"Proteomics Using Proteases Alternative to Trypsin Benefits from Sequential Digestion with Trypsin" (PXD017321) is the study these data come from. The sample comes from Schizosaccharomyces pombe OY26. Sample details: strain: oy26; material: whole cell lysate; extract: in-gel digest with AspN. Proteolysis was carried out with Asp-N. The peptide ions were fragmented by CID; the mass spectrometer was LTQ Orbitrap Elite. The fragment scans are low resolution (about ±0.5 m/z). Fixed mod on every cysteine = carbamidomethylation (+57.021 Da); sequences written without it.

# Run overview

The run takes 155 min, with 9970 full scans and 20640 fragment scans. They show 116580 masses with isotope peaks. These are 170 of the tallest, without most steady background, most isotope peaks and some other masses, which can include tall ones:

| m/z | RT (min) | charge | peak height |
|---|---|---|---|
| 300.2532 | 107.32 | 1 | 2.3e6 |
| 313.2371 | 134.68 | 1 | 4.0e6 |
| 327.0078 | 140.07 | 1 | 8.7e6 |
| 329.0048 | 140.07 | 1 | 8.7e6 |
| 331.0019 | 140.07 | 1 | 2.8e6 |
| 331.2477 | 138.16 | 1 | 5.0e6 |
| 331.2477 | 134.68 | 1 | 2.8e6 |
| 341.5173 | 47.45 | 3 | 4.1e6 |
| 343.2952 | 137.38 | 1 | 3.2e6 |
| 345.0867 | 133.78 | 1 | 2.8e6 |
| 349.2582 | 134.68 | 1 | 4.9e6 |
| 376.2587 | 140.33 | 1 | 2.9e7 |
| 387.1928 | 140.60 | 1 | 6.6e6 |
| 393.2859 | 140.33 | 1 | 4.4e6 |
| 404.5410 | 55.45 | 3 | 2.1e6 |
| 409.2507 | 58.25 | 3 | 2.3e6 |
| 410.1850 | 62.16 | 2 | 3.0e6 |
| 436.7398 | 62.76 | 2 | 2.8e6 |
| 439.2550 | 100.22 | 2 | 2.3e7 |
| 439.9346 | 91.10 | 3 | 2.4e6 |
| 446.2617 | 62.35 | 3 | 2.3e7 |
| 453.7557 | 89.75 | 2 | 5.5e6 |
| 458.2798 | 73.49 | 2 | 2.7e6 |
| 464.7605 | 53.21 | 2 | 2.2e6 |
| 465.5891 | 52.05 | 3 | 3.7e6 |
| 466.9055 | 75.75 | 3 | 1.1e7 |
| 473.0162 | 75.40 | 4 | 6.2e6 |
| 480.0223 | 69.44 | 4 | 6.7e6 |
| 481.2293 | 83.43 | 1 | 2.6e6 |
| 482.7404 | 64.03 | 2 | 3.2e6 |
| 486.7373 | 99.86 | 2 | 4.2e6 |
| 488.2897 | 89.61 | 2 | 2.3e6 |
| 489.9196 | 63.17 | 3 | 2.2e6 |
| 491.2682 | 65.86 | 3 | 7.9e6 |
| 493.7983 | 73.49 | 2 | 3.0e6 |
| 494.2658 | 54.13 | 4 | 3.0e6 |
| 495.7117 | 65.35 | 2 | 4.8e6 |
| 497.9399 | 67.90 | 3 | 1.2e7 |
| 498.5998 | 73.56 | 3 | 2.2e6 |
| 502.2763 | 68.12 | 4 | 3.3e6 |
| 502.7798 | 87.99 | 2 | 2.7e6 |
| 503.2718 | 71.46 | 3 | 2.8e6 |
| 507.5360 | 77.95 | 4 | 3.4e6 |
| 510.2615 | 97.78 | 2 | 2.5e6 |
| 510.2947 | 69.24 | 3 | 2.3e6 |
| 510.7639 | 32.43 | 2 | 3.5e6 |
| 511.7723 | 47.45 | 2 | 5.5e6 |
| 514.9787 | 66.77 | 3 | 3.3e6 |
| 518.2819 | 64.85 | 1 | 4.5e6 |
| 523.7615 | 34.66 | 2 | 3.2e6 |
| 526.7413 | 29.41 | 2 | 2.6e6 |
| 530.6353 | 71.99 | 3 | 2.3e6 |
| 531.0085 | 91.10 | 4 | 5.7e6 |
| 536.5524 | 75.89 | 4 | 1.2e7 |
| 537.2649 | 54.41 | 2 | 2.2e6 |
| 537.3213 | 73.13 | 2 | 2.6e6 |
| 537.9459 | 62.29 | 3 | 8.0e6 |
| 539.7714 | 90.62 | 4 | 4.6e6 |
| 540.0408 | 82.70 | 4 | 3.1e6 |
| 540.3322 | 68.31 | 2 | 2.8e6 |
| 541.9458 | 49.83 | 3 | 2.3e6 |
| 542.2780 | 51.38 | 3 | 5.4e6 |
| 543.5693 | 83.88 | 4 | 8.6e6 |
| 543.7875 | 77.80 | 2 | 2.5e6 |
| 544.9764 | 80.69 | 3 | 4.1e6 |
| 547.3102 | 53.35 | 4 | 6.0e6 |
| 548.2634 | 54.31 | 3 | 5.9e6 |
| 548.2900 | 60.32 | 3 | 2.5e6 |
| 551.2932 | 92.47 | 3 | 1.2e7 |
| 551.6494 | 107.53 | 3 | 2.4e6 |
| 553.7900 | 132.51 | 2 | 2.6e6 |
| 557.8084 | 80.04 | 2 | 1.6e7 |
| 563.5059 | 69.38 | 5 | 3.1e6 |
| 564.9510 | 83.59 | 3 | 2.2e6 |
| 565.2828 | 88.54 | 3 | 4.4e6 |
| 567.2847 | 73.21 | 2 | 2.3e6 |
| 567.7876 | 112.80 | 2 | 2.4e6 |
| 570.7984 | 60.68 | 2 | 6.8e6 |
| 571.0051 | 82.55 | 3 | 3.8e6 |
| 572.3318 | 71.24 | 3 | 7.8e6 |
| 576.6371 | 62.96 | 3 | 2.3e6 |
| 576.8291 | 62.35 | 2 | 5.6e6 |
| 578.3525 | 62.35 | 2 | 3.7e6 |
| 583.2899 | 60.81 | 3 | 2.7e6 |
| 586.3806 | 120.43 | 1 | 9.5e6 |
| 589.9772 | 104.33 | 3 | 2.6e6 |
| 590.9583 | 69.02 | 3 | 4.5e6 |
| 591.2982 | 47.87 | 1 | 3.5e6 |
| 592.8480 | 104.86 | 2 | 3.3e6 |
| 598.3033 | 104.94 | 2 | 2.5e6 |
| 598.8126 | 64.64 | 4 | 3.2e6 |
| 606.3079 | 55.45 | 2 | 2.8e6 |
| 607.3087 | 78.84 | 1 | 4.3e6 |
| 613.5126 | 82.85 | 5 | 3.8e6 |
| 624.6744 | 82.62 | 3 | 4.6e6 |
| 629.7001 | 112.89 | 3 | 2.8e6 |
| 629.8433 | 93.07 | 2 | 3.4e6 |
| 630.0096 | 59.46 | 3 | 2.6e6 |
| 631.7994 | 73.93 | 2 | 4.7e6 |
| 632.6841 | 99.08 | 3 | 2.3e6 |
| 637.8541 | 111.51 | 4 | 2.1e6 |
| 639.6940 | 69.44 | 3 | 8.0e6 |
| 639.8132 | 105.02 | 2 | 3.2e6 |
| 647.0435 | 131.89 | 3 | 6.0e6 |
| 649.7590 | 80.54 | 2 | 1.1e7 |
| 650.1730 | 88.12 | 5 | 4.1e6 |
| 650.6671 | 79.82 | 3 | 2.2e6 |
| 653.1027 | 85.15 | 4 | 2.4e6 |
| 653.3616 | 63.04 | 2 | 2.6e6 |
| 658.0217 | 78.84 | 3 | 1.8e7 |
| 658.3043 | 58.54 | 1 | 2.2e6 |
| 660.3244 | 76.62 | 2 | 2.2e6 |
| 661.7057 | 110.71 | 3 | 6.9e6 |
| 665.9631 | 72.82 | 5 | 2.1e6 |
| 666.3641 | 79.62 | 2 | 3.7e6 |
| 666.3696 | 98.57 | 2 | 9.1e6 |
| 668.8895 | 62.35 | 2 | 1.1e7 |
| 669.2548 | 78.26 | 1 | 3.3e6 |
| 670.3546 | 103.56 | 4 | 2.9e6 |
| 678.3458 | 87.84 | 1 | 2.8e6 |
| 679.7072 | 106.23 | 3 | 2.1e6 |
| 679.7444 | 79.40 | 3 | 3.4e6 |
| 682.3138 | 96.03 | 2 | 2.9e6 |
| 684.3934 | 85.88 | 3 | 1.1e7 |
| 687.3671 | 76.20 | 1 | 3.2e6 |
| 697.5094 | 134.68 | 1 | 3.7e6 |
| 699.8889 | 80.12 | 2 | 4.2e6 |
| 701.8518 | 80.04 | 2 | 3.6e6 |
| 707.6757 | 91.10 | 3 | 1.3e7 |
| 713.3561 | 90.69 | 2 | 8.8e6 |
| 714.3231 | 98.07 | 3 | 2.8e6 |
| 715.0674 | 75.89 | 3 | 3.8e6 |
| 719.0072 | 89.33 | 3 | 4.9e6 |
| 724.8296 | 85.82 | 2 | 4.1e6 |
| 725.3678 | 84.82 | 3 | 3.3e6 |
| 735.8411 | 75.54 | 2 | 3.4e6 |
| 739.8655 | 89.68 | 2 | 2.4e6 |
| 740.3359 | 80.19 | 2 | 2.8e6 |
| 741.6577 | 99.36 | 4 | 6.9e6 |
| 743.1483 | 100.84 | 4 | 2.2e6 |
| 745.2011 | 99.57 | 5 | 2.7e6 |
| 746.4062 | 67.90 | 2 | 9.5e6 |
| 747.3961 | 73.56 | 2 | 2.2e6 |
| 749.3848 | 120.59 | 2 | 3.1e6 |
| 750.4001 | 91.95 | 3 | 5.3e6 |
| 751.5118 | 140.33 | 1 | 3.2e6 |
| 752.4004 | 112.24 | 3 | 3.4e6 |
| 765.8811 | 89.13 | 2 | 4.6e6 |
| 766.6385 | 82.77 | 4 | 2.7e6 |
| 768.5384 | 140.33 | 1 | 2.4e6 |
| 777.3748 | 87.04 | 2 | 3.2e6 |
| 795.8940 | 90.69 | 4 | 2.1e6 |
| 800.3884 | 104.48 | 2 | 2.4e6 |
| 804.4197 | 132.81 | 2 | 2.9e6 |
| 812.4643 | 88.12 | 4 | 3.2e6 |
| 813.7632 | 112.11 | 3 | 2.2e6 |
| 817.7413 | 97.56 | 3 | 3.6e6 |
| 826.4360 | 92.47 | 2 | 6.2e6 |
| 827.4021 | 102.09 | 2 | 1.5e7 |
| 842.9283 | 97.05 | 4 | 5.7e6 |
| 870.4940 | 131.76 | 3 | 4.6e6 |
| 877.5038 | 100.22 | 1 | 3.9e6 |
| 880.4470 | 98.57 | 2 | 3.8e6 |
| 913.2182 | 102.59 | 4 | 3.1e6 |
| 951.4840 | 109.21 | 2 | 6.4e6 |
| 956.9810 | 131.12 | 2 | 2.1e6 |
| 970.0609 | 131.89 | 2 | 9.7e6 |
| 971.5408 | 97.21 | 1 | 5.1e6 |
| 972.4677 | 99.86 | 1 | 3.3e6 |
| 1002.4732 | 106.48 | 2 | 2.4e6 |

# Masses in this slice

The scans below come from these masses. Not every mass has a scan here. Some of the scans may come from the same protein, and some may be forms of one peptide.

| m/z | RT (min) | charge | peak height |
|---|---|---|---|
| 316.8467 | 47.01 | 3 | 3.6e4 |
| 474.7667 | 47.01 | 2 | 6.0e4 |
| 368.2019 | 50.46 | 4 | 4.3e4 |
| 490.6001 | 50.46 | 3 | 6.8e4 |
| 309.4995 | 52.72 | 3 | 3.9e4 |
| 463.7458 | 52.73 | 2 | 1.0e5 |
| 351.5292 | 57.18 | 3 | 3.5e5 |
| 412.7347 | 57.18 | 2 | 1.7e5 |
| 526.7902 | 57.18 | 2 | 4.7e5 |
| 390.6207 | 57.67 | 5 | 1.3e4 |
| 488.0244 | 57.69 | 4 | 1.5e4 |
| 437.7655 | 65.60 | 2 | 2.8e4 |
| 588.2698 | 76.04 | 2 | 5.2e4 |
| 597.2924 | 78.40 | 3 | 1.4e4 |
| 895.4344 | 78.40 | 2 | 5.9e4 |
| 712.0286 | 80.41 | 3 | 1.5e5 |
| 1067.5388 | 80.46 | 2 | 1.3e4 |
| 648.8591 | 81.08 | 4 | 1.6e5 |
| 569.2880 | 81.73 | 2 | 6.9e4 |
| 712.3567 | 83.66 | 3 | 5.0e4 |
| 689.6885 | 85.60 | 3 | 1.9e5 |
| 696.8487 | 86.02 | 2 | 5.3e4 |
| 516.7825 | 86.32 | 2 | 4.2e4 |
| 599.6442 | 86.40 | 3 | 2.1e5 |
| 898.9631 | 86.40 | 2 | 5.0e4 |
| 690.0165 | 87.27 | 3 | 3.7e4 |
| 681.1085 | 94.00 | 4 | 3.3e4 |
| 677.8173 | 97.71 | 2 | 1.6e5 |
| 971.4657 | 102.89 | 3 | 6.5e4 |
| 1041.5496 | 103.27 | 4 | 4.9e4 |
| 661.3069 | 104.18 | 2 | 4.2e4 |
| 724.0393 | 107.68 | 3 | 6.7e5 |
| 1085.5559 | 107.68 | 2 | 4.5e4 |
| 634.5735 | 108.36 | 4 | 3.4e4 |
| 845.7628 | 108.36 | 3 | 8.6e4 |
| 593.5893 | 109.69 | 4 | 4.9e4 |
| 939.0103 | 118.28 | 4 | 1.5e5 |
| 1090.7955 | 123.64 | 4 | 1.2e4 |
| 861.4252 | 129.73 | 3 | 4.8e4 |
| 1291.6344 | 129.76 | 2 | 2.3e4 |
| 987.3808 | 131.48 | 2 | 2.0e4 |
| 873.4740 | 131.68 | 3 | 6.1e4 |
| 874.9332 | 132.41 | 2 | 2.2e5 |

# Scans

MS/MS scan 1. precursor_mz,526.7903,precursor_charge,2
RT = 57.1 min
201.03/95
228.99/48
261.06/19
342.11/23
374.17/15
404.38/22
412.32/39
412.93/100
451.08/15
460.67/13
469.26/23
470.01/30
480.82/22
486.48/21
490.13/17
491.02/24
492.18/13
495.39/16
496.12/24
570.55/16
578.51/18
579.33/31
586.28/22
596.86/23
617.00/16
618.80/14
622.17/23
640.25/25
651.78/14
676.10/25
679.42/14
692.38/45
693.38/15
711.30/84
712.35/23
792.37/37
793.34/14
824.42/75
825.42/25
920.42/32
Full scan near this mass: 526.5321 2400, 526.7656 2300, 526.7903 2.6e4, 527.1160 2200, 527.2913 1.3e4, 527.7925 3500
Peak assignments:
- 261.06: y_2
- 374.17: y_3
- 640.25: y_5
- 711.30: y_6
- 824.42: y_7
- 412.93: y_7^2+
- 469.26: y_8^2+
- 228.99: b_2
- 342.11: b_3
- 792.37: b_7
- 920.42: b_8
- 201.03: a_2
- 712.35: y_6 iso1
- 793.34: b_7 iso1
- 825.42: y_7 iso1
Likeliest peptide: DILAEHLKN
Probability correct: 0.99
Protein: Hexokinase-1 (hxk1, Q09756)

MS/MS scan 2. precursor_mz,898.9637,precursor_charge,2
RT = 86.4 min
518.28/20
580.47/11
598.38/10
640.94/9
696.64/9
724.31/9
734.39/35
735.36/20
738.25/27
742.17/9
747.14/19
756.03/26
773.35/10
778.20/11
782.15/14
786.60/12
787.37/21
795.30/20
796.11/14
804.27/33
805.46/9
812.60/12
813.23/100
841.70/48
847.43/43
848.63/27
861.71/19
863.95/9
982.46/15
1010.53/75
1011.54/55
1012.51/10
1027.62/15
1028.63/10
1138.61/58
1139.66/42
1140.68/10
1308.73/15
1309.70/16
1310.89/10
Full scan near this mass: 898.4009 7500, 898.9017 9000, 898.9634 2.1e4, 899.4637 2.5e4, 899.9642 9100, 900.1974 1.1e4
Peak assignments:
- 787.37: y_8
- 841.70: y_15^2+
- 518.28: b_4
- 734.39: b_6
- 847.43: b_7
- 1010.53: b_8
- 1138.61: b_9
- 598.38: b_10^2+
- 1308.73: b_11
- 756.03: b_13^2+
- 813.23: b_14^2+
- 861.71: b_15^2+
- 735.36: b_6 iso1
- 1011.54: b_8 iso1
- 1139.66: b_9 iso1
Likeliest peptide: DRFVSELYKGLTTNPG
Probability correct: 0.99
Protein: Hexokinase-1 (hxk1, Q09756)

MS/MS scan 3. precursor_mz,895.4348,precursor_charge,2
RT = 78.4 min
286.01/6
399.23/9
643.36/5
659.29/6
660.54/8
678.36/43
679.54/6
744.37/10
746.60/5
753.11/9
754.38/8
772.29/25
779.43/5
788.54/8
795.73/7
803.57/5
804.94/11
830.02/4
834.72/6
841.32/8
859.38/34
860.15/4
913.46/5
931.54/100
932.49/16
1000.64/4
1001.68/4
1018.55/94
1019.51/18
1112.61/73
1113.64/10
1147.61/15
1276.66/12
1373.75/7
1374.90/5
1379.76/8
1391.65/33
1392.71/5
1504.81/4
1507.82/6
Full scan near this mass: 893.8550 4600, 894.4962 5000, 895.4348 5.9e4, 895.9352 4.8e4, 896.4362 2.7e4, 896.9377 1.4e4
Peak assignments:
- 678.36: y_6
- 931.54: y_8
- 1018.55: y_9
- 1147.61: y_10
- 1276.66: y_11
- 1391.65: y_12
- 1504.81: y_13
- 753.11: y_13^2+
- 788.54: y_14^2+
- 286.01: b_3
- 399.23: b_4
- 643.36: b_6
- 772.29: b_7
- 859.38: b_8
- 1112.61: b_10
- 1379.76: b_13
- 1507.82: b_14
- 804.94: b_15^2+
- 913.46: y_8-H2O
- 1000.64: y_9-H2O
- 1373.75: y_12-H2O
- 779.43: y_14-H2O^2+
- 754.38: b_7-H2O
- 841.32: b_8-H2O
- 744.37: a_7
- 679.54: y_6 iso1
- 932.49: y_8 iso1
- 1019.51: y_9 iso1
- 1113.64: b_10 iso1
- 1374.90: y_12-H2O iso1
- 1392.71: y_12 iso1
Likeliest peptide: DVAIDEESPRPGLQTY
Probability correct: 0.99
Protein: Hexokinase-1 (hxk1, Q09756)

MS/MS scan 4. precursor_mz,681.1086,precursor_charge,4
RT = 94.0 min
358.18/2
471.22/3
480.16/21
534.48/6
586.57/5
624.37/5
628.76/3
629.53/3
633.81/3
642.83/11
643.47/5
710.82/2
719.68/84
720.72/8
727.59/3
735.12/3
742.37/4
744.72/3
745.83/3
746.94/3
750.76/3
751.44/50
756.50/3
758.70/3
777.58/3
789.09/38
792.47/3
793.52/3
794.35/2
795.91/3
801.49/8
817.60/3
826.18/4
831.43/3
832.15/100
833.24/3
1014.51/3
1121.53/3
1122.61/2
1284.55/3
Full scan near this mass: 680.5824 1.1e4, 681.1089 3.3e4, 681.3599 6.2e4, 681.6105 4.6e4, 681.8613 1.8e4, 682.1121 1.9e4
Peak assignments:
- 1014.51: y_9
- 719.68: y_13^2+
- 751.44: y_19^3+
- 789.09: y_20^3+
- 832.15: y_21^3+
- 358.18: b_3
- 471.22: b_4
- 1121.53: b_9
- 1284.55: b_10
- 642.83: b_10^2+
- 480.16: y_13^3+ or b_8^2+
- 1122.61: b_9 iso1
Likeliest peptide: DLELPRFSYYPVVKPEPLSKQDT
Probability correct: 0.90
Protein: Prolyl 3,4-dihydroxylase ofd1 (ofd1, Q11120)

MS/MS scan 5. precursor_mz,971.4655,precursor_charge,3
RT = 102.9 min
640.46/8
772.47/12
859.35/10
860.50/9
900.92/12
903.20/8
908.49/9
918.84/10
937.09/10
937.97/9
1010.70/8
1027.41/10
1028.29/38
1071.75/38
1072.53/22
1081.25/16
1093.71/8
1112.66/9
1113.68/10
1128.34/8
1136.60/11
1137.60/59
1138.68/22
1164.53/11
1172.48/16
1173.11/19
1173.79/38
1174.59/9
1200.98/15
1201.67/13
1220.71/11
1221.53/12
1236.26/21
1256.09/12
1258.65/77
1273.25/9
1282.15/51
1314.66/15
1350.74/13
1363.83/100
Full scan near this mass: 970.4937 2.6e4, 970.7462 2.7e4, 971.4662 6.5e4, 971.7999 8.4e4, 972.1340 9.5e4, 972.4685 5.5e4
Against scan 3, this peptide measures about 1122.52 Da heavier. Shared peaks include scan 3's b_7, b_8 and b_10.
Peak assignments:
- 640.46: y_6
- 900.92: y_16^2+
- 1027.41: y_18^2+
- 772.47: b_7
- 859.35: b_8
- 1112.66: b_10
- 1172.48: b_21^2+
- 1200.98: b_22^2+
Likeliest peptide: DVAIDEESPRPGLQTYEKMIAGCYLG
Probability correct: 0.60
Close rivals: none of these [0.40]
Protein: Hexokinase-1 (hxk1, Q09756), if the peptide is right

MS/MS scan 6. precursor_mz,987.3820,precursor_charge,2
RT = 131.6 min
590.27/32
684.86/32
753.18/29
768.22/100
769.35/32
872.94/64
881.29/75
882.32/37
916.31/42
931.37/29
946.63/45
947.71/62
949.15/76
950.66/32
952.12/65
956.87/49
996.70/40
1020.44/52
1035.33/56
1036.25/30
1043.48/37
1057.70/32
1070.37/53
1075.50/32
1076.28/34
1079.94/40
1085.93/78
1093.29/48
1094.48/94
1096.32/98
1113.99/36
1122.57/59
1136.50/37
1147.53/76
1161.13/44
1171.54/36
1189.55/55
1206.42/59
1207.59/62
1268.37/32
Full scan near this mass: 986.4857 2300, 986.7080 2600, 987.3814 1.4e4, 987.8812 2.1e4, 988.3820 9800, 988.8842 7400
Peak assignments:
- 768.22: y_5
- 881.29: y_6
- 1093.29: b_9
- 1206.42: b_10
- 769.35: y_5 iso1
- 882.32: y_6 iso1
Likeliest peptide: DFPEDMNMIINCEWC
Probability correct: 0.60
Close rivals: none of these [0.40]
Protein: Hexokinase-1 (hxk1, Q09756), if the peptide is right

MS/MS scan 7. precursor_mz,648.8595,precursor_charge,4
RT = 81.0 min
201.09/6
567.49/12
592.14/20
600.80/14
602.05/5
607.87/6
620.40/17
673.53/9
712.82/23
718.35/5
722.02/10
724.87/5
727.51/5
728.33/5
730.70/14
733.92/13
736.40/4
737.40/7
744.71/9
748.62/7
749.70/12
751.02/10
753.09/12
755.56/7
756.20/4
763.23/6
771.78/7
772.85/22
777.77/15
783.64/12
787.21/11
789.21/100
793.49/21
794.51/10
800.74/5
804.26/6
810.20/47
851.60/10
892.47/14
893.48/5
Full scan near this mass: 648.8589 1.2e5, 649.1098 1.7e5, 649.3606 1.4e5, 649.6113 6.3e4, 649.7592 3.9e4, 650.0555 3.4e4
Peak assignments:
- 736.40: y_6
- 793.49: y_7
- 892.47: y_8
- 567.49: y_10^2+
- 744.71: y_13^2+
- 712.82: y_18^3+
- 789.21: y_20^3+
- 673.53: b_6
- 730.70: b_12^2+
- 787.21: b_13^2+
- 600.80: b_15^3+
- 810.20: b_21^3+
- 718.35: y_6-H2O
- 201.09: a_2
- 794.51: y_7 iso1
- 893.48: y_8 iso1
Likeliest peptide: DITQSKYRLPQELKVGTREALF
Probability correct: 0.99
Protein: Hexokinase-1 (hxk1, Q09756)

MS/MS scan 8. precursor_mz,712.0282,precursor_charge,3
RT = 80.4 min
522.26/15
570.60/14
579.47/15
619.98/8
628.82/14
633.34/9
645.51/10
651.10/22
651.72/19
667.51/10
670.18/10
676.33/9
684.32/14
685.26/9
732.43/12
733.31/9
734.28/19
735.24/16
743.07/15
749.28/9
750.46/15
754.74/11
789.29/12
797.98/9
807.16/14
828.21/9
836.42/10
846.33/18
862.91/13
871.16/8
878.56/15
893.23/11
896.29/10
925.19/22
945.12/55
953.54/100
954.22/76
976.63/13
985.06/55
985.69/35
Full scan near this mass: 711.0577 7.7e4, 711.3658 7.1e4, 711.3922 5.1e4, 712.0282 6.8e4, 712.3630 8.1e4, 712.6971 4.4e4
Peak assignments:
- 522.26: y_5
- 749.28: y_7
- 878.56: y_8
- 925.19: y_17^2+
- 953.54: y_18^2+
- 579.47: b_11^2+
- 628.82: b_12^2+
- 743.07: b_14^2+
- 807.16: b_15^2+
- 985.06: b_19^2+
- 633.34: y_6-NH3
- 732.43: y_13^2+ or y_7-NH3
Likeliest peptide: DLGGTNLRVCAVEVQGNGKF
Probability correct: 0.99
Protein: Hexokinase-1 (hxk1, Q09756)

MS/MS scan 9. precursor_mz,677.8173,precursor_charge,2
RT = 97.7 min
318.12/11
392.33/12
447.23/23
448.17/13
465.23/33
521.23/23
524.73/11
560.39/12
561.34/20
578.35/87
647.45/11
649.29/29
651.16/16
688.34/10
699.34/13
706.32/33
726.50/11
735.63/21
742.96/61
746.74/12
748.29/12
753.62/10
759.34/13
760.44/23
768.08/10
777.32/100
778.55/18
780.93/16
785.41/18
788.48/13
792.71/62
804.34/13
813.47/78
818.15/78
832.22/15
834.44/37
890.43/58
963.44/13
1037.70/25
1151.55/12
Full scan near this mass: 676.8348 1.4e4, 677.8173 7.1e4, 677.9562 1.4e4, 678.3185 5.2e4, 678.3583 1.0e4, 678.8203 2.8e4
Peak assignments:
- 318.12: y_3
- 465.23: y_4
- 578.35: y_5
- 706.32: y_7
- 834.44: y_8
- 963.44: y_9
- 392.33: b_3
- 521.23: b_4
- 777.32: b_7
- 890.43: b_8
- 1151.55: b_10
- 447.23: y_4-H2O
- 560.39: y_5-H2O
- 561.34: y_5-NH3
- 688.34: b_6-H2O
- 759.34: b_7-H2O
- 649.29: b_5 or y_6
Likeliest peptide: DLYEQGALFNGQ
Probability correct: 0.99
Protein: Hexokinase-1 (hxk1, Q09756)

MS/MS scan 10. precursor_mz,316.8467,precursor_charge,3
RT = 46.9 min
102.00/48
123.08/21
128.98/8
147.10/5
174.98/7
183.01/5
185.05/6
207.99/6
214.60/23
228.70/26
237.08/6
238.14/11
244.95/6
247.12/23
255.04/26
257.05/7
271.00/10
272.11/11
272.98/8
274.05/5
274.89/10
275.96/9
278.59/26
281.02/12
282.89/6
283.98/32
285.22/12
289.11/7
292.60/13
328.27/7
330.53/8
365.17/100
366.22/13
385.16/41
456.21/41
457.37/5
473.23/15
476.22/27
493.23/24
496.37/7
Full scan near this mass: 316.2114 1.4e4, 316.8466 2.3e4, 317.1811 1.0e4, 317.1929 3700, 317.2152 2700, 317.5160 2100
Peak assignments:
- 147.10: y_1
- 365.17: y_3
- 493.23: y_4
- 247.12: y_4^2+
- 272.11: b_2
- 385.16: b_3
- 456.21: b_4
- 228.70: b_4^2+
- 292.60: b_5^2+
- 328.27: b_6^2+
- 476.22: y_4-NH3
- 255.04: b_2-NH3
- 366.22: y_3 iso1
- 457.37: b_4 iso1
Likeliest peptide: DRLAQAFK
Probability correct: 0.99
Protein: Hexokinase-1 (hxk1, Q09756)

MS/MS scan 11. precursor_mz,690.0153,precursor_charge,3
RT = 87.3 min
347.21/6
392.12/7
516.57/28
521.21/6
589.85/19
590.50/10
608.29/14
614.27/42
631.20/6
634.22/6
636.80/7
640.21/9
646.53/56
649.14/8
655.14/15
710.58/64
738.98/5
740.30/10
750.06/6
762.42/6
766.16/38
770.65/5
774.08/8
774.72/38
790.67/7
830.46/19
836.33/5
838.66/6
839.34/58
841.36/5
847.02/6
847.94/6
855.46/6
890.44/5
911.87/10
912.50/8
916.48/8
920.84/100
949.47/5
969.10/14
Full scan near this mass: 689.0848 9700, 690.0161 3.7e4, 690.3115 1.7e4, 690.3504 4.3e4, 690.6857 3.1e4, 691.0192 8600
Compared with scan 9, the neutral mass is about 713.40 Da heavier. Shared peaks include scan 9's b_3, b_4 and b_8.
Peak assignments:
- 916.48: y_8
- 589.85: y_10^2+
- 646.53: y_11^2+
- 710.58: y_13^2+
- 774.72: y_14^2+
- 839.34: y_15^2+
- 920.84: y_16^2+
- 614.27: y_16^3+
- 392.12: b_3
- 521.21: b_4
- 649.14: b_5
- 890.44: b_8
- 841.36: y_7-H2O
- 631.20: b_5-H2O
- 516.57: y_9^2+ or y_14^3+
- 911.87: y_16-NH3^2+ or y_16-H2O^2+
Likeliest peptide: DLYEQGALFN(+0.98)GQDVTKIR
Probability correct: 0.80
Close rivals: none of these [0.20]
Protein: Hexokinase-1 (hxk1, Q09756), if the peptide is right

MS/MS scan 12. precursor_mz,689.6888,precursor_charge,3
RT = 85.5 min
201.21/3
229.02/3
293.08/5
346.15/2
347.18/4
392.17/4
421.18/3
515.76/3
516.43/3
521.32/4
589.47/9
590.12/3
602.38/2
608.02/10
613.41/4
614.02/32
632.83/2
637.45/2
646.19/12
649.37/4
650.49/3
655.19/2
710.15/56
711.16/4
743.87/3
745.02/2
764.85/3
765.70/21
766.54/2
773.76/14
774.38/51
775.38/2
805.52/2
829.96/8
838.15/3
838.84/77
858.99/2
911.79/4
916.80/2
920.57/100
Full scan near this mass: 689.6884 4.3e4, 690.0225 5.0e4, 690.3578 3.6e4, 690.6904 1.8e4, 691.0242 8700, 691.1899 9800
Peak assignments:
- 515.76: y_9^2+
- 589.47: y_10^2+
- 646.19: y_11^2+
- 710.15: y_13^2+
- 774.38: y_14^2+
- 838.84: y_15^2+
- 614.02: y_16^3+
- 229.02: b_2
- 392.17: b_3
- 521.32: b_4
- 649.37: b_5
- 201.21: a_2
- 608.02: y_16-H2O^3+ or y_16-NH3^3+
Likeliest peptide: DLYEQGALFNGQDVTKIR
Probability correct: 0.90
Protein: Hexokinase-1 (hxk1, Q09756)

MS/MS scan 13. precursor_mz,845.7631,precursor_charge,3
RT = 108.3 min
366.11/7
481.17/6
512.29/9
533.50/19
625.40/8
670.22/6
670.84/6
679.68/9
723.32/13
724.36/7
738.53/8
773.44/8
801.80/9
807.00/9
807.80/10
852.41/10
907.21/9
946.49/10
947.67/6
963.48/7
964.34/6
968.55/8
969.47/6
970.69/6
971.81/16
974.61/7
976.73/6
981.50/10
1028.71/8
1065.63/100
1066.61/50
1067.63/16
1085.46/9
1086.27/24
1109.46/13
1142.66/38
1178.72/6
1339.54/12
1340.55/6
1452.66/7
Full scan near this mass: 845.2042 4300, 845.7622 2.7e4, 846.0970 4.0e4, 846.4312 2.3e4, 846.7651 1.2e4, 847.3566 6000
Peak assignments:
- 512.29: y_4
- 625.40: y_5
- 738.53: y_6
- 968.55: y_8
- 1065.63: y_9
- 533.50: y_9^2+
- 1178.72: y_10
- 907.21: y_15^2+
- 1085.46: y_18^2+
- 807.80: y_20^3+
- 366.11: b_3
- 481.17: b_4
- 723.32: b_6
- 852.41: b_7
- 981.50: b_8
- 1109.46: b_9
- 1339.54: b_11-H2O
- 670.22: b_11-H2O^2+
- 1452.66: b_12-H2O
- 679.68: b_11^2+ or y_17-H2O^3+
- 724.36: b_6 iso1
- 969.47: y_8 iso1
- 1066.61: y_9 iso1
Likeliest peptide: DHLDELEEQFTIPTELLHRVT
Probability correct: 0.99
Protein: Hexokinase-1 (hxk1, Q09756)

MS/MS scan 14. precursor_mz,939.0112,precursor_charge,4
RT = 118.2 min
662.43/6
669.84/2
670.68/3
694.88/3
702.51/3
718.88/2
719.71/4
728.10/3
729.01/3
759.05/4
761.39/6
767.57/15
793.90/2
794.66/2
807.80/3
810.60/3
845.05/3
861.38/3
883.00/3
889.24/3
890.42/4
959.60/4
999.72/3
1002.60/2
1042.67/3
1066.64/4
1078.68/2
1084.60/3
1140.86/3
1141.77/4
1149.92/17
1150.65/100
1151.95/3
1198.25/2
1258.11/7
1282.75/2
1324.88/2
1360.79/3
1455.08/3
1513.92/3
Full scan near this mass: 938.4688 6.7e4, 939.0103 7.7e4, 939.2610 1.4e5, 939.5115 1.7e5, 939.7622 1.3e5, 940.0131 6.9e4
Peak assignments:
- 1149.92: y_25^2+
- 1042.67: b_10
- 1141.77: b_11
- 728.10: b_14^2+
- 999.72: y_10-H2O
- 767.57: y_25^3+ or b_15-H2O^2+
Likeliest peptide: DILGEEIGSKVVTIPAEDGSGVGAALVSALEAKGKALTS
Probability correct: 0.60
Close rivals: none of these [0.40]
Protein: Hexokinase-1 (hxk1, Q09756), if the peptide is right

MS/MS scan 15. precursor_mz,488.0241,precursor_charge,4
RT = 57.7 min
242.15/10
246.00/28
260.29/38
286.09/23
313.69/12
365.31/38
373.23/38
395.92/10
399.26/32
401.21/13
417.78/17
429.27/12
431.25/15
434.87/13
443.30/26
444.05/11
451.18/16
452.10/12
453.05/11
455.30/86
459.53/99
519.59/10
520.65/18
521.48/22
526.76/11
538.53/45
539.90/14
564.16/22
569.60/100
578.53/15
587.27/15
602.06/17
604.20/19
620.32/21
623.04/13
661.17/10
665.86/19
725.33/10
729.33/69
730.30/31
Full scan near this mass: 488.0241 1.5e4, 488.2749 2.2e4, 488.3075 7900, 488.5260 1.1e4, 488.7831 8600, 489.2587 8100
Peak assignments:
- 417.78: y_6^2+
- 538.53: y_8^2+
- 604.20: y_9^2+
- 661.17: y_10^2+
- 569.60: y_13^3+
- 725.33: b_6-H2O or y_11^2+
Likeliest peptide: DKKEQNMLKYLRQVR
Probability correct: 0.99
Protein: Prolyl 3,4-dihydroxylase ofd1 (ofd1, Q11120)

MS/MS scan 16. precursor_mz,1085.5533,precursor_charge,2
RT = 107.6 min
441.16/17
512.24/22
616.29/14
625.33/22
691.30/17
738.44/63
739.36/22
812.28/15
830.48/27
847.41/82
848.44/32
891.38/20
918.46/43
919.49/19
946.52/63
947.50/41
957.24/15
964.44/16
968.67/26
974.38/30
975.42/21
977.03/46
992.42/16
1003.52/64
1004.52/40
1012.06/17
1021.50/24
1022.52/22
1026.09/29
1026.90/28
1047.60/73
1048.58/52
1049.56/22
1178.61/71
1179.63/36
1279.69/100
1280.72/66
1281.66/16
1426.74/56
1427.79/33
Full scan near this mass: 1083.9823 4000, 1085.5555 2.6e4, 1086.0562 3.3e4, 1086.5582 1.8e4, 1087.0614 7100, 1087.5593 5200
Relative to scan 13, this peptide measures about 365.18 Da lighter. Shared peaks include that scan's y_4, y_5, y_6, y_8 and y_10. Shifted by that mass: that scan's b_8 to 616.29 (b_5 here).
Peak assignments:
- 512.24: y_4
- 625.33: y_5
- 738.44: y_6
- 968.67: y_8
- 1178.61: y_10
- 1279.69: y_11
- 1426.74: y_12
- 616.29: b_5
- 891.38: b_7
- 992.42: b_8
- 1026.09: b_17^2+
- 974.38: b_8-H2O
- 964.44: a_8
- 739.36: y_6 iso1
- 1179.63: y_10 iso1
- 1280.72: y_11 iso1
- 1427.79: y_12 iso1
Likeliest peptide: DELEEQFTIPTELLHRVT
Probability correct: 0.99
Protein: Hexokinase-1 (hxk1, Q09756)

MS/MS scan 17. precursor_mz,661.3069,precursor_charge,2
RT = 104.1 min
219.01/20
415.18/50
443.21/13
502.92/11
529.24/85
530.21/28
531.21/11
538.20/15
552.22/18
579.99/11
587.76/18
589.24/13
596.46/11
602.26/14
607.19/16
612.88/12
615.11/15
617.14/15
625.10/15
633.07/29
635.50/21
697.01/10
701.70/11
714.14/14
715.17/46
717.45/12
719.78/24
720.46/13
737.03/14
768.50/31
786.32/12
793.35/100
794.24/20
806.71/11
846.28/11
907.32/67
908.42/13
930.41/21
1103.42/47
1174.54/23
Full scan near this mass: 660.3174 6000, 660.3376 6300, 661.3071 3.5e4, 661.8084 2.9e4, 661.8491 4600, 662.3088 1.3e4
Peak assignments:
- 219.01: y_2
- 415.18: y_4
- 529.24: y_5
- 715.17: y_6
- 930.41: y_8
- 607.19: b_5
- 793.35: b_6
- 907.32: b_7
- 1103.42: b_9
- 1174.54: b_10
- 589.24: b_5-H2O
- 530.21: y_5 iso1
- 794.24: b_6 iso1
- 908.42: b_7 iso1
Likeliest peptide: DIYSQWNPVAE
Probability correct: 0.99
Protein: Prolyl 3,4-dihydroxylase ofd1 (ofd1, Q11120)

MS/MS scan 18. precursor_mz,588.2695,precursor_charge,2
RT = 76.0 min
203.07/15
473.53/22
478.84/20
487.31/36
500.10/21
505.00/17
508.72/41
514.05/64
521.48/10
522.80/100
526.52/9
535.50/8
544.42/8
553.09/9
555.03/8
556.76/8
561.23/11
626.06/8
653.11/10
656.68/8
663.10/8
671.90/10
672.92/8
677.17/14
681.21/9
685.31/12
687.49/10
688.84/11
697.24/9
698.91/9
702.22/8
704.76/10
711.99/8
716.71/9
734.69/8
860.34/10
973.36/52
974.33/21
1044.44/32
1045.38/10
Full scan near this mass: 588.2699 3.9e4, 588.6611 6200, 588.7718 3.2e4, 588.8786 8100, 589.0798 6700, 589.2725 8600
Peak assignments:
- 203.07: y_2
- 553.09: b_5
- 697.24: b_7
- 860.34: b_8
- 973.36: b_9
- 487.31: b_9^2+
- 1044.44: b_10
- 522.80: b_10^2+
- 974.33: b_9 iso1
- 1045.38: b_10 iso1
Likeliest peptide: DGNEHGSYLAL
Probability correct: 0.90
Protein: Hexokinase-1 (hxk1, Q09756)

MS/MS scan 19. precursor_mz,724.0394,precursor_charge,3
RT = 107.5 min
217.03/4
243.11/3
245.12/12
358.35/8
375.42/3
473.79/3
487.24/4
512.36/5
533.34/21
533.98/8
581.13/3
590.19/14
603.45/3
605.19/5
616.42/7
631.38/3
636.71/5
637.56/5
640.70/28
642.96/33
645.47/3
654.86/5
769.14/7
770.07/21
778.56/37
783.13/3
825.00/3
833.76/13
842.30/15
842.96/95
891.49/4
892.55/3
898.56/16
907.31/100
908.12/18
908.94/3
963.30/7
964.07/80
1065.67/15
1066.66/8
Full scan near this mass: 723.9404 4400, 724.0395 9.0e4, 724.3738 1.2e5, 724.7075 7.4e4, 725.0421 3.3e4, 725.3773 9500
Same neutral mass as scan 16, at another charge and at about the same time. The peaks in common include scan 16's b_5, b_7 and y_4.
Peak assignments:
- 375.42: y_3
- 512.36: y_4
- 1065.67: y_9
- 533.34: y_9^2+
- 590.19: y_10^2+
- 640.70: y_11^2+
- 842.30: y_14^2+
- 907.31: y_15^2+
- 642.96: y_16^3+
- 245.12: b_2
- 487.24: b_4
- 616.42: b_5
- 891.49: b_7
- 631.38: y_11-H2O^2+
- 769.14: y_13-H2O^2+
- 833.76: y_14-H2O^2+
- 1066.66: y_9 iso1
Likeliest peptide: DELEEQFTIPTELLHRVT
Probability correct: 0.99
Protein: Hexokinase-1 (hxk1, Q09756)

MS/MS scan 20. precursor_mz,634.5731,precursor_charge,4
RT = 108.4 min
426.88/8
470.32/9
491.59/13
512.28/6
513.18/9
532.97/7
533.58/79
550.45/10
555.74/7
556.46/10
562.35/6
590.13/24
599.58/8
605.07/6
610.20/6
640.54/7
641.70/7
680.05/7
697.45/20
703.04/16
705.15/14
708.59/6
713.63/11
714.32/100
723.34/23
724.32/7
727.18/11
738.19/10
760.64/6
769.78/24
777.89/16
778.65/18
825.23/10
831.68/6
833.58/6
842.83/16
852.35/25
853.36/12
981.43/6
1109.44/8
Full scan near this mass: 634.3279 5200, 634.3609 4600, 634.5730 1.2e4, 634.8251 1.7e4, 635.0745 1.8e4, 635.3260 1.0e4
Same neutral mass as scan 13, at another charge and at about the same time. Shared peaks include scan 13's b_6, b_7, b_8, b_9, y_4, y_6 and y_9^2+.
Peak assignments:
- 512.28: y_4
- 738.19: y_6
- 533.58: y_9^2+
- 590.13: y_10^2+
- 640.54: y_11^2+
- 714.32: y_12^2+
- 777.89: y_13^2+
- 842.83: y_14^2+
- 605.07: y_15^3+
- 610.20: b_5
- 723.34: b_6
- 852.35: b_7
- 426.88: b_7^2+
- 981.43: b_8
- 491.59: b_8^2+
- 1109.44: b_9
- 833.58: y_14-H2O^2+
- 705.15: y_12-H2O^2+ or b_6-H2O
- 724.32: b_6 iso1
- 853.36: b_7 iso1
Likeliest peptide: DHLDELEEQFTIPTELLHRVT
Probability correct: 0.99
Protein: Hexokinase-1 (hxk1, Q09756)

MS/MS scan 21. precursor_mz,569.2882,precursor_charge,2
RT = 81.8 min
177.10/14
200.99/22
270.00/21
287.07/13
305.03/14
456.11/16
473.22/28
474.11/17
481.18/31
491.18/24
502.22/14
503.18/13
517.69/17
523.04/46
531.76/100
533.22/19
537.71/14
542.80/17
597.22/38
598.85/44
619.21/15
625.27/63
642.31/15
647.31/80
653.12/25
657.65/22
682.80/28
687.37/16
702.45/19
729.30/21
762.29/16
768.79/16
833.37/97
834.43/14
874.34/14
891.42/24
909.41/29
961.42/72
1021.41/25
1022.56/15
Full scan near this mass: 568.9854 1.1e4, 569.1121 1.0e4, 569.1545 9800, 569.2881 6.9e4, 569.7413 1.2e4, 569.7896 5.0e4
Peak assignments:
- 177.10: y_2
- 305.03: y_3
- 491.18: y_4
- 909.41: y_7
- 647.31: b_5
- 833.37: b_6
- 961.42: b_7
- 481.18: b_7^2+
- 531.76: b_8^2+
- 287.07: y_3-H2O
- 473.22: y_4-H2O
- 729.30: y_6-NH3
- 891.42: y_7-H2O
- 200.99: a_2
- 834.43: b_6 iso1
Likeliest peptide: DIYRVWQTG
Probability correct: 0.99
Protein: Prolyl 3,4-dihydroxylase ofd1 (ofd1, Q11120)

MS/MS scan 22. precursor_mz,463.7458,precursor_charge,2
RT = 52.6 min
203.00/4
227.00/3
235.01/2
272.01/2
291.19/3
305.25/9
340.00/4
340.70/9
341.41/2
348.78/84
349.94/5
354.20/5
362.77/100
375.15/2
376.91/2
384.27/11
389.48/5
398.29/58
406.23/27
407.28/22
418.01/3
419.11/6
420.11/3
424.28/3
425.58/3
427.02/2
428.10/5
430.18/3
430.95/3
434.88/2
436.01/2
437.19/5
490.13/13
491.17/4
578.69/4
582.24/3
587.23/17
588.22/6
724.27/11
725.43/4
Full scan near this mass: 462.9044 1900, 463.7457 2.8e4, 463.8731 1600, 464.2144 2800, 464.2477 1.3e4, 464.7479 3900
Peak assignments:
- 203.00: y_2
- 437.19: y_4
- 406.23: y_7^2+
- 272.01: b_2
- 419.11: b_3
- 490.13: b_4
- 587.23: b_5
- 724.27: b_6
- 362.77: b_6^2+
- 398.29: b_7^2+
- 491.17: b_4 iso1
- 588.22: b_5 iso1
- 725.43: b_6 iso1
Likeliest peptide: DRFAPHAL
Probability correct: 0.99
Protein: Prolyl 3,4-dihydroxylase ofd1 (ofd1, Q11120)

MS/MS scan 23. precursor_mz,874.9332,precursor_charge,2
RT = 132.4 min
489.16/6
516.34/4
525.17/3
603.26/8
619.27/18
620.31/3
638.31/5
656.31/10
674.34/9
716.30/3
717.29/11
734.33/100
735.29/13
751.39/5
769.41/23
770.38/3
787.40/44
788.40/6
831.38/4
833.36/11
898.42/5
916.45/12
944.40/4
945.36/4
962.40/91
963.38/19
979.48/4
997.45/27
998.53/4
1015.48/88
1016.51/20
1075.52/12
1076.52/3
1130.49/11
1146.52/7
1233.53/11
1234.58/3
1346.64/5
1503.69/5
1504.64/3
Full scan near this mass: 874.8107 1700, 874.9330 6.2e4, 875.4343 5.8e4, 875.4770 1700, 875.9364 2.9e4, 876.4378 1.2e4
Peak assignments:
- 619.27: y_5
- 734.33: y_6
- 833.36: y_7
- 962.40: y_8
- 1075.52: y_9
- 1146.52: y_10
- 1233.53: y_11
- 516.34: b_5
- 603.26: b_6
- 674.34: b_7
- 787.40: b_8
- 916.45: b_9
- 1015.48: b_10
- 1130.49: b_11
- 1503.69: b_14
- 716.30: y_6-H2O
- 717.29: y_6-NH3
- 944.40: y_8-H2O
- 945.36: y_8-NH3
- 656.31: b_7-H2O
- 769.41: b_8-H2O
- 898.42: b_9-H2O
- 997.45: b_10-H2O
- 620.31: y_5 iso1
- 735.29: y_6 iso1
- 788.40: b_8 iso1
- 963.38: y_8 iso1
- 998.53: b_10-H2O iso1
- 1016.51: b_10 iso1
- 1076.52: y_9 iso1
- 1234.58: y_11 iso1
- 1504.64: b_14 iso1
Likeliest peptide: DTSVLSAIEVDPFENL
Probability correct: 0.99
Protein: Hexokinase-1 (hxk1, Q09756)

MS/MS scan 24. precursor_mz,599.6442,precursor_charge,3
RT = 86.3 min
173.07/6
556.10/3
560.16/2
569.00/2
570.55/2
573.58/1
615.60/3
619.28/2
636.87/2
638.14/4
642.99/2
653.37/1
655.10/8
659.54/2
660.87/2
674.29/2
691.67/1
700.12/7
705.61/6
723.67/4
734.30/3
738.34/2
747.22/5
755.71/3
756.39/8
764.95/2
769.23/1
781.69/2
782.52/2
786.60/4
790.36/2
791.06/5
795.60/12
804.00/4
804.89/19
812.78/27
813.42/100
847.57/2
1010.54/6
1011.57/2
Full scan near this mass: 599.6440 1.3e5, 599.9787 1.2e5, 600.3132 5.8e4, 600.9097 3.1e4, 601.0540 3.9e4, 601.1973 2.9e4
The same neutral mass as scan 2, at another charge and at about the same time. Recurring here: scan 2's b_6, b_7, b_8, b_13^2+ and b_14^2+.
Peak assignments:
- 173.07: y_2
- 734.30: b_6
- 847.57: b_7
- 1010.54: b_8
- 655.10: b_11^2+
- 705.61: b_12^2+
- 756.39: b_13^2+
- 813.42: b_14^2+
- 804.00: b_14-H2O^2+
- 804.89: b_14-NH3^2+
- 1011.57: b_8 iso1
Likeliest peptide: DRFVSELYKGLTTNPG
Probability correct: 0.99
Protein: Hexokinase-1 (hxk1, Q09756)

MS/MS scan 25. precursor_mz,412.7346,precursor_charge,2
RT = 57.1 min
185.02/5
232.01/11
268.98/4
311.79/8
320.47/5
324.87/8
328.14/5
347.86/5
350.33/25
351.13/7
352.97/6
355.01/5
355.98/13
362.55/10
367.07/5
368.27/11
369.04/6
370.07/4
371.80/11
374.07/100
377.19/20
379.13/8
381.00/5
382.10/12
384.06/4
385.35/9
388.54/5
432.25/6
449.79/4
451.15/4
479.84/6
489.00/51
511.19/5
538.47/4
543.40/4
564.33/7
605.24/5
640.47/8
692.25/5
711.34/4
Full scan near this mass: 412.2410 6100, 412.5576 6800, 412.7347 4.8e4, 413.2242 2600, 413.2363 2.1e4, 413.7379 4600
Relative to scan 1, this peptide measures about 228.11 Da lighter. The two peak together, so the shorter may have broken off the longer in the ion source. Shared peaks include that scan's y_3 and y_6. Shifted by that mass: scan 1's b_7 to 564.33 (b_5 here), b_8 to 692.25 (b_6 here).
Peak assignments:
- 374.07: y_3
- 511.19: y_4
- 711.34: y_6
- 185.02: b_2
- 451.15: b_4
- 564.33: b_5
- 692.25: b_6
- 311.79: y_5-H2O^2+
- 355.98: y_6^2+ or y_3-H2O
Likeliest peptide: LAEHLKN
Probability correct: 0.99
Protein: Hexokinase-1 (hxk1, Q09756)

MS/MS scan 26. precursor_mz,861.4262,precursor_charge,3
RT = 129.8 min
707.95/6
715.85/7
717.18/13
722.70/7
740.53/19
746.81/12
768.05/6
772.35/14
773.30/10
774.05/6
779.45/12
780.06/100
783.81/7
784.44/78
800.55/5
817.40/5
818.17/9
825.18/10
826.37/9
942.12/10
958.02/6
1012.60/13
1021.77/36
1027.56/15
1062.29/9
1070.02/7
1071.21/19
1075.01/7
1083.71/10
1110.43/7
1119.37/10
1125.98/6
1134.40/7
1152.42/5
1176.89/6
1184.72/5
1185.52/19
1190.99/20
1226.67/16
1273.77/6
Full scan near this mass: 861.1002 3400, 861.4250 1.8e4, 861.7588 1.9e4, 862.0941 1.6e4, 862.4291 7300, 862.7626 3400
Peak assignments:
- 715.85: y_14^2+
- 772.35: y_15^2+
- 1184.72: y_22^2+
- 740.53: b_7
- 1152.42: b_10
- 1190.99: b_22^2+
Likeliest peptide: DVPMVPTWIIGTPDGNEHGSYLAL
Probability correct: 0.90
Protein: Hexokinase-1 (hxk1, Q09756)

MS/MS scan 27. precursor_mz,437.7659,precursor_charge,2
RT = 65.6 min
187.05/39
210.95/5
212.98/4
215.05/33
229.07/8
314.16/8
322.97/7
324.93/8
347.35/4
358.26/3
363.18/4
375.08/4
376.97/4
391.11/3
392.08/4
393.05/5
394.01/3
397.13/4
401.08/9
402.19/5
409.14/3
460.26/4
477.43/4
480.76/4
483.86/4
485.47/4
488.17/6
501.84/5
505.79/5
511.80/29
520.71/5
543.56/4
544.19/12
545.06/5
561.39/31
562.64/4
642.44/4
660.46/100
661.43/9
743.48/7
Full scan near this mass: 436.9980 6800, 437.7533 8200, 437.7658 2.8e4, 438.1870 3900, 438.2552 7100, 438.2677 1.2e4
Peak assignments:
- 347.35: y_3
- 460.26: y_4
- 561.39: y_5
- 660.46: y_6
- 215.05: b_2
- 314.16: b_3
- 642.44: y_6-H2O
- 397.13: b_4-H2O
- 187.05: a_2
- 661.43: y_6 iso1
Likeliest peptide: DVVTIVTK
Probability correct: 0.99
Protein: GTP-binding protein 1 (gtp1, P32235)

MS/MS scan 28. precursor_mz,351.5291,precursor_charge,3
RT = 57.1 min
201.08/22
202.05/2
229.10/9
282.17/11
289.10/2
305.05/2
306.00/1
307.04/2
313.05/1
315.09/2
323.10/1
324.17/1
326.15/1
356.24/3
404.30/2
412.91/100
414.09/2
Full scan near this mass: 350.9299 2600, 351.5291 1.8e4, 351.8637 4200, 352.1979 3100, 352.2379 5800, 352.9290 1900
Peak assignments:
- 412.91: y_7^2+
- 229.10: b_2
- 201.08: a_2
Likeliest peptide: DILAEHLKN
Probability correct: 0.90
Protein: Hexokinase-1 (hxk1, Q09756)

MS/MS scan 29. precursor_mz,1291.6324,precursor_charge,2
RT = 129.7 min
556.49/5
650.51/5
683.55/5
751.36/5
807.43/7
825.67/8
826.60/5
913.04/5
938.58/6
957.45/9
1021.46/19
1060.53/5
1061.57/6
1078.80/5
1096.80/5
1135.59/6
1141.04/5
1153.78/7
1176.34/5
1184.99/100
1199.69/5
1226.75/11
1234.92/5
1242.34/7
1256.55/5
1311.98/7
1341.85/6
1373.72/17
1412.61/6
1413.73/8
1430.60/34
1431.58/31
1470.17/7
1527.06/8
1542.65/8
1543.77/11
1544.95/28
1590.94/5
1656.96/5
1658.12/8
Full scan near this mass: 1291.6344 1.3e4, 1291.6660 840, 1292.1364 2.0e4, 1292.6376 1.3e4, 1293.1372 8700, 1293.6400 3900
Peak assignments:
- 1060.53: y_10
- 1373.72: y_13
- 1430.60: y_14
- 1543.77: y_15
- 1656.96: y_16
- 1184.99: y_22^2+
- 1412.61: y_14-H2O
- 1413.73: y_14-NH3
- 913.04: y_17-H2O^2+
- 1061.57: y_20-H2O^2+
- 1021.46: b_9-H2O
- 1431.58: y_14 iso1
Likeliest peptide: DVPMVPTWIIGTPDGNEHGSYLAL
Probability correct: 0.90
Protein: Hexokinase-1 (hxk1, Q09756)

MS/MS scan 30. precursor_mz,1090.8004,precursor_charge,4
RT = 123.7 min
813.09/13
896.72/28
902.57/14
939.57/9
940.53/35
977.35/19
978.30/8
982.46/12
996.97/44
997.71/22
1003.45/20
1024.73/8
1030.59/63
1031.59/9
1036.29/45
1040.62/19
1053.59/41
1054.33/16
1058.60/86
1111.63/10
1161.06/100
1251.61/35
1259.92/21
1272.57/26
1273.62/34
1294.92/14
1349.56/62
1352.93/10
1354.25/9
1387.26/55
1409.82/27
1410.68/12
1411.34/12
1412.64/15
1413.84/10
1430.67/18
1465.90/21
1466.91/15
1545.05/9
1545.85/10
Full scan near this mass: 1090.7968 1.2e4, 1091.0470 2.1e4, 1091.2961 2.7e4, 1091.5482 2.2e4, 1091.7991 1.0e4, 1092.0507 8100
Peak assignments:
- 1003.45: y_9
- 1272.57: y_12
- 1430.67: y_14
- 1409.82: b_12
- 813.09: b_14^2+
- 1161.06: b_21^2+
- 1259.92: b_23^2+
- 1352.93: b_24^2+
- 1465.90: b_26^2+
- 1545.05: b_28^2+
- 1030.59: b_28^3+
- 1294.92: b_36^3+
- 1412.64: y_14-H2O
- 982.46: a_8
- 996.97: b_18^2+ or b_27^3+
- 1410.68: b_12 iso1
Likeliest peptide: DRFVSELYKGLTTNPGDVPMVPTWIIGTPDGNEHGSYLAL
Probability correct: 0.90
Protein: Hexokinase-1 (hxk1, Q09756)

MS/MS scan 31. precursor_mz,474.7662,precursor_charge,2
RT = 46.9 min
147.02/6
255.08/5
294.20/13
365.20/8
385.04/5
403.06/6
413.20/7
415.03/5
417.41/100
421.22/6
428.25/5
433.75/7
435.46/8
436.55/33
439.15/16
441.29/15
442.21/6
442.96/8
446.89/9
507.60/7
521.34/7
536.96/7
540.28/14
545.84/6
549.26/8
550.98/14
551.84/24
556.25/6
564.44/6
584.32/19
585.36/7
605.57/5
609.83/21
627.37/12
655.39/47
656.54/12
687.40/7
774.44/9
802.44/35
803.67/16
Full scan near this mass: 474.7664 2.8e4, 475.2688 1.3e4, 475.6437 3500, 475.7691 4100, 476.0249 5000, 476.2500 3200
Peak assignments:
- 147.02: y_1
- 294.20: y_2
- 365.20: y_3
- 564.44: y_5
- 417.41: y_7^2+
- 584.32: b_5
- 655.39: b_6
- 802.44: b_7
- 255.08: b_2-NH3
- 428.25: a_4
- 556.25: a_5
- 627.37: a_6
- 774.44: a_7
- 585.36: b_5 iso1
- 656.54: b_6 iso1
Likeliest peptide: DRLAQAFK
Probability correct: 0.99
Protein: Hexokinase-1 (hxk1, Q09756)

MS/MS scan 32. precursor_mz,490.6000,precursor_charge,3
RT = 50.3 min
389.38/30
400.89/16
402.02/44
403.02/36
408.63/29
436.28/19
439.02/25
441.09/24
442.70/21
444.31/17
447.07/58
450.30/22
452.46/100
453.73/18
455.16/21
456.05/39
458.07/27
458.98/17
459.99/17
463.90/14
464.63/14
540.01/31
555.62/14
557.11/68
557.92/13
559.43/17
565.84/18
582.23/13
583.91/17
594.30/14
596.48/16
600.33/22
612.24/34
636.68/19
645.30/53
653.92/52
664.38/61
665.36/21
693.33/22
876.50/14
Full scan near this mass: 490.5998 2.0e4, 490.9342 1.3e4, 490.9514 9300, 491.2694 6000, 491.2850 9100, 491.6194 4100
Peak assignments:
- 664.38: y_5
- 389.38: y_6^2+
- 876.50: y_7
- 439.02: y_7^2+
- 557.11: y_9^2+
- 594.30: b_5
- 693.33: b_6
- 645.30: b_11^2+
- 452.46: b_8^2+ or y_11^3+
- 665.36: y_5 iso1
Likeliest peptide: DNQHVVLPRTKY
Probability correct: 0.99
Protein: Hexokinase-1 (hxk1, Q09756)

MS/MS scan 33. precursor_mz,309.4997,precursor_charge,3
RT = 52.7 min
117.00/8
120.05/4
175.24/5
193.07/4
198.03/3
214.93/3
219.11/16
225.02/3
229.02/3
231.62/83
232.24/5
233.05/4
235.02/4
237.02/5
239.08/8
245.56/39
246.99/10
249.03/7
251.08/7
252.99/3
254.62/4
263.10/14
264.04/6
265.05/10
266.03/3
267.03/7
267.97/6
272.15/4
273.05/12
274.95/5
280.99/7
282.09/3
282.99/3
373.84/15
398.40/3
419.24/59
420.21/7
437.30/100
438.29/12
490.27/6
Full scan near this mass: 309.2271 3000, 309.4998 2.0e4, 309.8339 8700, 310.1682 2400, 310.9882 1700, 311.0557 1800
Same neutral mass as scan 22, at another charge and at about the same time. The peaks in common include that scan's b_2, b_3, b_4 and y_4.
Peak assignments:
- 437.30: y_4
- 219.11: y_4^2+
- 272.15: b_2
- 419.24: b_3
- 490.27: b_4
- 245.56: b_4^2+
- 120.05: F immonium
- 420.21: b_3 iso1
- 438.29: y_4 iso1
Likeliest peptide: DRFAPHAL
Probability correct: 0.99
Protein: Prolyl 3,4-dihydroxylase ofd1 (ofd1, Q11120)

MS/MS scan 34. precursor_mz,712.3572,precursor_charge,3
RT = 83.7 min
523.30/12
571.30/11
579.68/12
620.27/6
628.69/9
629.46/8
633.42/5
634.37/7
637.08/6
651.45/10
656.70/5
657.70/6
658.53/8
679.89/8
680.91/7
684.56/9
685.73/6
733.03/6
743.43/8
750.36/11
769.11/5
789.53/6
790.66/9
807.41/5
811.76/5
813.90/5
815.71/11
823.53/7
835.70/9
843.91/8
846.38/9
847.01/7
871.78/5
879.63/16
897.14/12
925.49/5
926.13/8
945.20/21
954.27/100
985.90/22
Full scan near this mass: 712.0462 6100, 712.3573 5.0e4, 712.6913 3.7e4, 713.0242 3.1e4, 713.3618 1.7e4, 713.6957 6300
Peak assignments:
- 523.30: y_5
- 651.45: y_6
- 750.36: y_7
- 879.63: y_8
- 733.03: y_13^2+
- 789.53: y_14^2+
- 846.38: y_15^2+
- 897.14: y_16^2+
- 925.49: y_17^2+
- 954.27: y_18^2+
- 579.68: b_11^2+
- 835.70: b_16^2+
- 985.90: b_19^2+
- 633.42: y_6-H2O
- 634.37: y_6-NH3
- 945.20: y_18-H2O^2+
- 684.56: b_13-H2O^2+
Likeliest peptide: DLGGTNLRVCAVEVQGN(+0.98)GKF
Probability correct: 0.90
Close rivals: DLGGTNLRVCAVEVQ(+0.98)GNGKF [0.05]
Protein: Hexokinase-1 (hxk1, Q09756)

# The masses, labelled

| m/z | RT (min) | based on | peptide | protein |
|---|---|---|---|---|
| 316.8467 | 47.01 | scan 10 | DRLAQAFK | hxk1 |
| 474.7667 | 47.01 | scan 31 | DRLAQAFK | hxk1 |
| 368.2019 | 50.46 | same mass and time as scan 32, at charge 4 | DNQHVVLPRTKY | hxk1 |
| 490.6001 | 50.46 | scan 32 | DNQHVVLPRTKY | hxk1 |
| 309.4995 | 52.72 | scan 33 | DRFAPHAL | ofd1 |
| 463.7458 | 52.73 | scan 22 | DRFAPHAL | ofd1 |
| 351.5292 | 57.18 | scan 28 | DILAEHLKN | hxk1 |
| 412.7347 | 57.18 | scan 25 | LAEHLKN | hxk1 |
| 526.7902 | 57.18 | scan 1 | DILAEHLKN | hxk1 |
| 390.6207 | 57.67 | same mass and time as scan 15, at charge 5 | DKKEQNMLKYLRQVR | ofd1 |
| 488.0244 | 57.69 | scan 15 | DKKEQNMLKYLRQVR | ofd1 |
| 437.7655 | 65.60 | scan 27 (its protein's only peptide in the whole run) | DVVTIVTK | gtp1 (rests on one peptide) |
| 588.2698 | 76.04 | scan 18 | DGNEHGSYLAL | hxk1 |
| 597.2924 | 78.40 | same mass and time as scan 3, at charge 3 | DVAIDEESPRPGLQTY | hxk1 |
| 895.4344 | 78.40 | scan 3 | DVAIDEESPRPGLQTY | hxk1 |
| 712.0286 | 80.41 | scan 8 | DLGGTNLRVCAVEVQGNGKF | hxk1 |
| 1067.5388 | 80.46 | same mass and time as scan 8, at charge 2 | DLGGTNLRVCAVEVQGNGKF | hxk1 |
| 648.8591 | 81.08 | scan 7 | DITQSKYRLPQELKVGTREALF | hxk1 |
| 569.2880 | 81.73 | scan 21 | DIYRVWQTG | ofd1 |
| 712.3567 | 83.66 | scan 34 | DLGGTNLRVCAVEVQGN(+0.98)GKF (site uncertain) | hxk1 |
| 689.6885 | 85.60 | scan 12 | DLYEQGALFNGQDVTKIR | hxk1 |
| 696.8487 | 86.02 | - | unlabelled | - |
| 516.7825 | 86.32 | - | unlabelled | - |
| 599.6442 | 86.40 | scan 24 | DRFVSELYKGLTTNPG | hxk1 |
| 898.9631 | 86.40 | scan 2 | DRFVSELYKGLTTNPG | hxk1 |
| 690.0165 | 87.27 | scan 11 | DLYEQGALFN(+0.98)GQDVTKIR (uncertain) | hxk1, if the peptide is right |
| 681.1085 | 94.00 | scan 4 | DLELPRFSYYPVVKPEPLSKQDT | ofd1 |
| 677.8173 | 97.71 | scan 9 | DLYEQGALFNGQ | hxk1 |
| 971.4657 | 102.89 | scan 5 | DVAIDEESPRPGLQTYEKMIAGCYLG (uncertain) | hxk1, if the peptide is right |
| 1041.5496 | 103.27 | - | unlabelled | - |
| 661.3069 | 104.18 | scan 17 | DIYSQWNPVAE | ofd1 |
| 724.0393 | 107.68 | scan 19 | DELEEQFTIPTELLHRVT | hxk1 |
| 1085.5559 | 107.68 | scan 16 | DELEEQFTIPTELLHRVT | hxk1 |
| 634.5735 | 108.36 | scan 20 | DHLDELEEQFTIPTELLHRVT | hxk1 |
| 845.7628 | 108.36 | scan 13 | DHLDELEEQFTIPTELLHRVT | hxk1 |
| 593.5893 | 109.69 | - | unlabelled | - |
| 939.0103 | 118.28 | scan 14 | DILGEEIGSKVVTIPAEDGSGVGAALVSALEAKGKALTS (uncertain) | hxk1, if the peptide is right |
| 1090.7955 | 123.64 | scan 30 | DRFVSELYKGLTTNPGDVPMVPTWIIGTPDGNEHGSYLAL | hxk1 |
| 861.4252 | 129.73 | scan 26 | DVPMVPTWIIGTPDGNEHGSYLAL | hxk1 |
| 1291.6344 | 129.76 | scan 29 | DVPMVPTWIIGTPDGNEHGSYLAL | hxk1 |
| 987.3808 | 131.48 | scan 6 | DFPEDMNMIINCEWC (uncertain) | hxk1, if the peptide is right |
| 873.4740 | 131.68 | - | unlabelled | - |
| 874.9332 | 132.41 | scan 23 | DTSVLSAIEVDPFENL | hxk1 |

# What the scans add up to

- Scans 1, 2, 3, 7, 8, 9, 10, 12, 13, 16, 18, 19, 20, 23, 24, 25, 26, 28, 29, 30, 31, 32 and 34: 16 peptides of Hexokinase-1 (hxk1, Q09756). These scans cover residues 29-131, 274-301, 320-337, 343-358, 429-436 and 476-484 of its 484 residues. Scans 5, 6, 11 and 14 may belong here too.
- Scans 4, 15, 17, 21, 22 and 33: 5 peptides of Prolyl 3,4-dihydroxylase ofd1 (ofd1, Q11120). These scans cover residues 11-18, 69-77, 86-100, 259-281 and 505-515 of its 515 residues.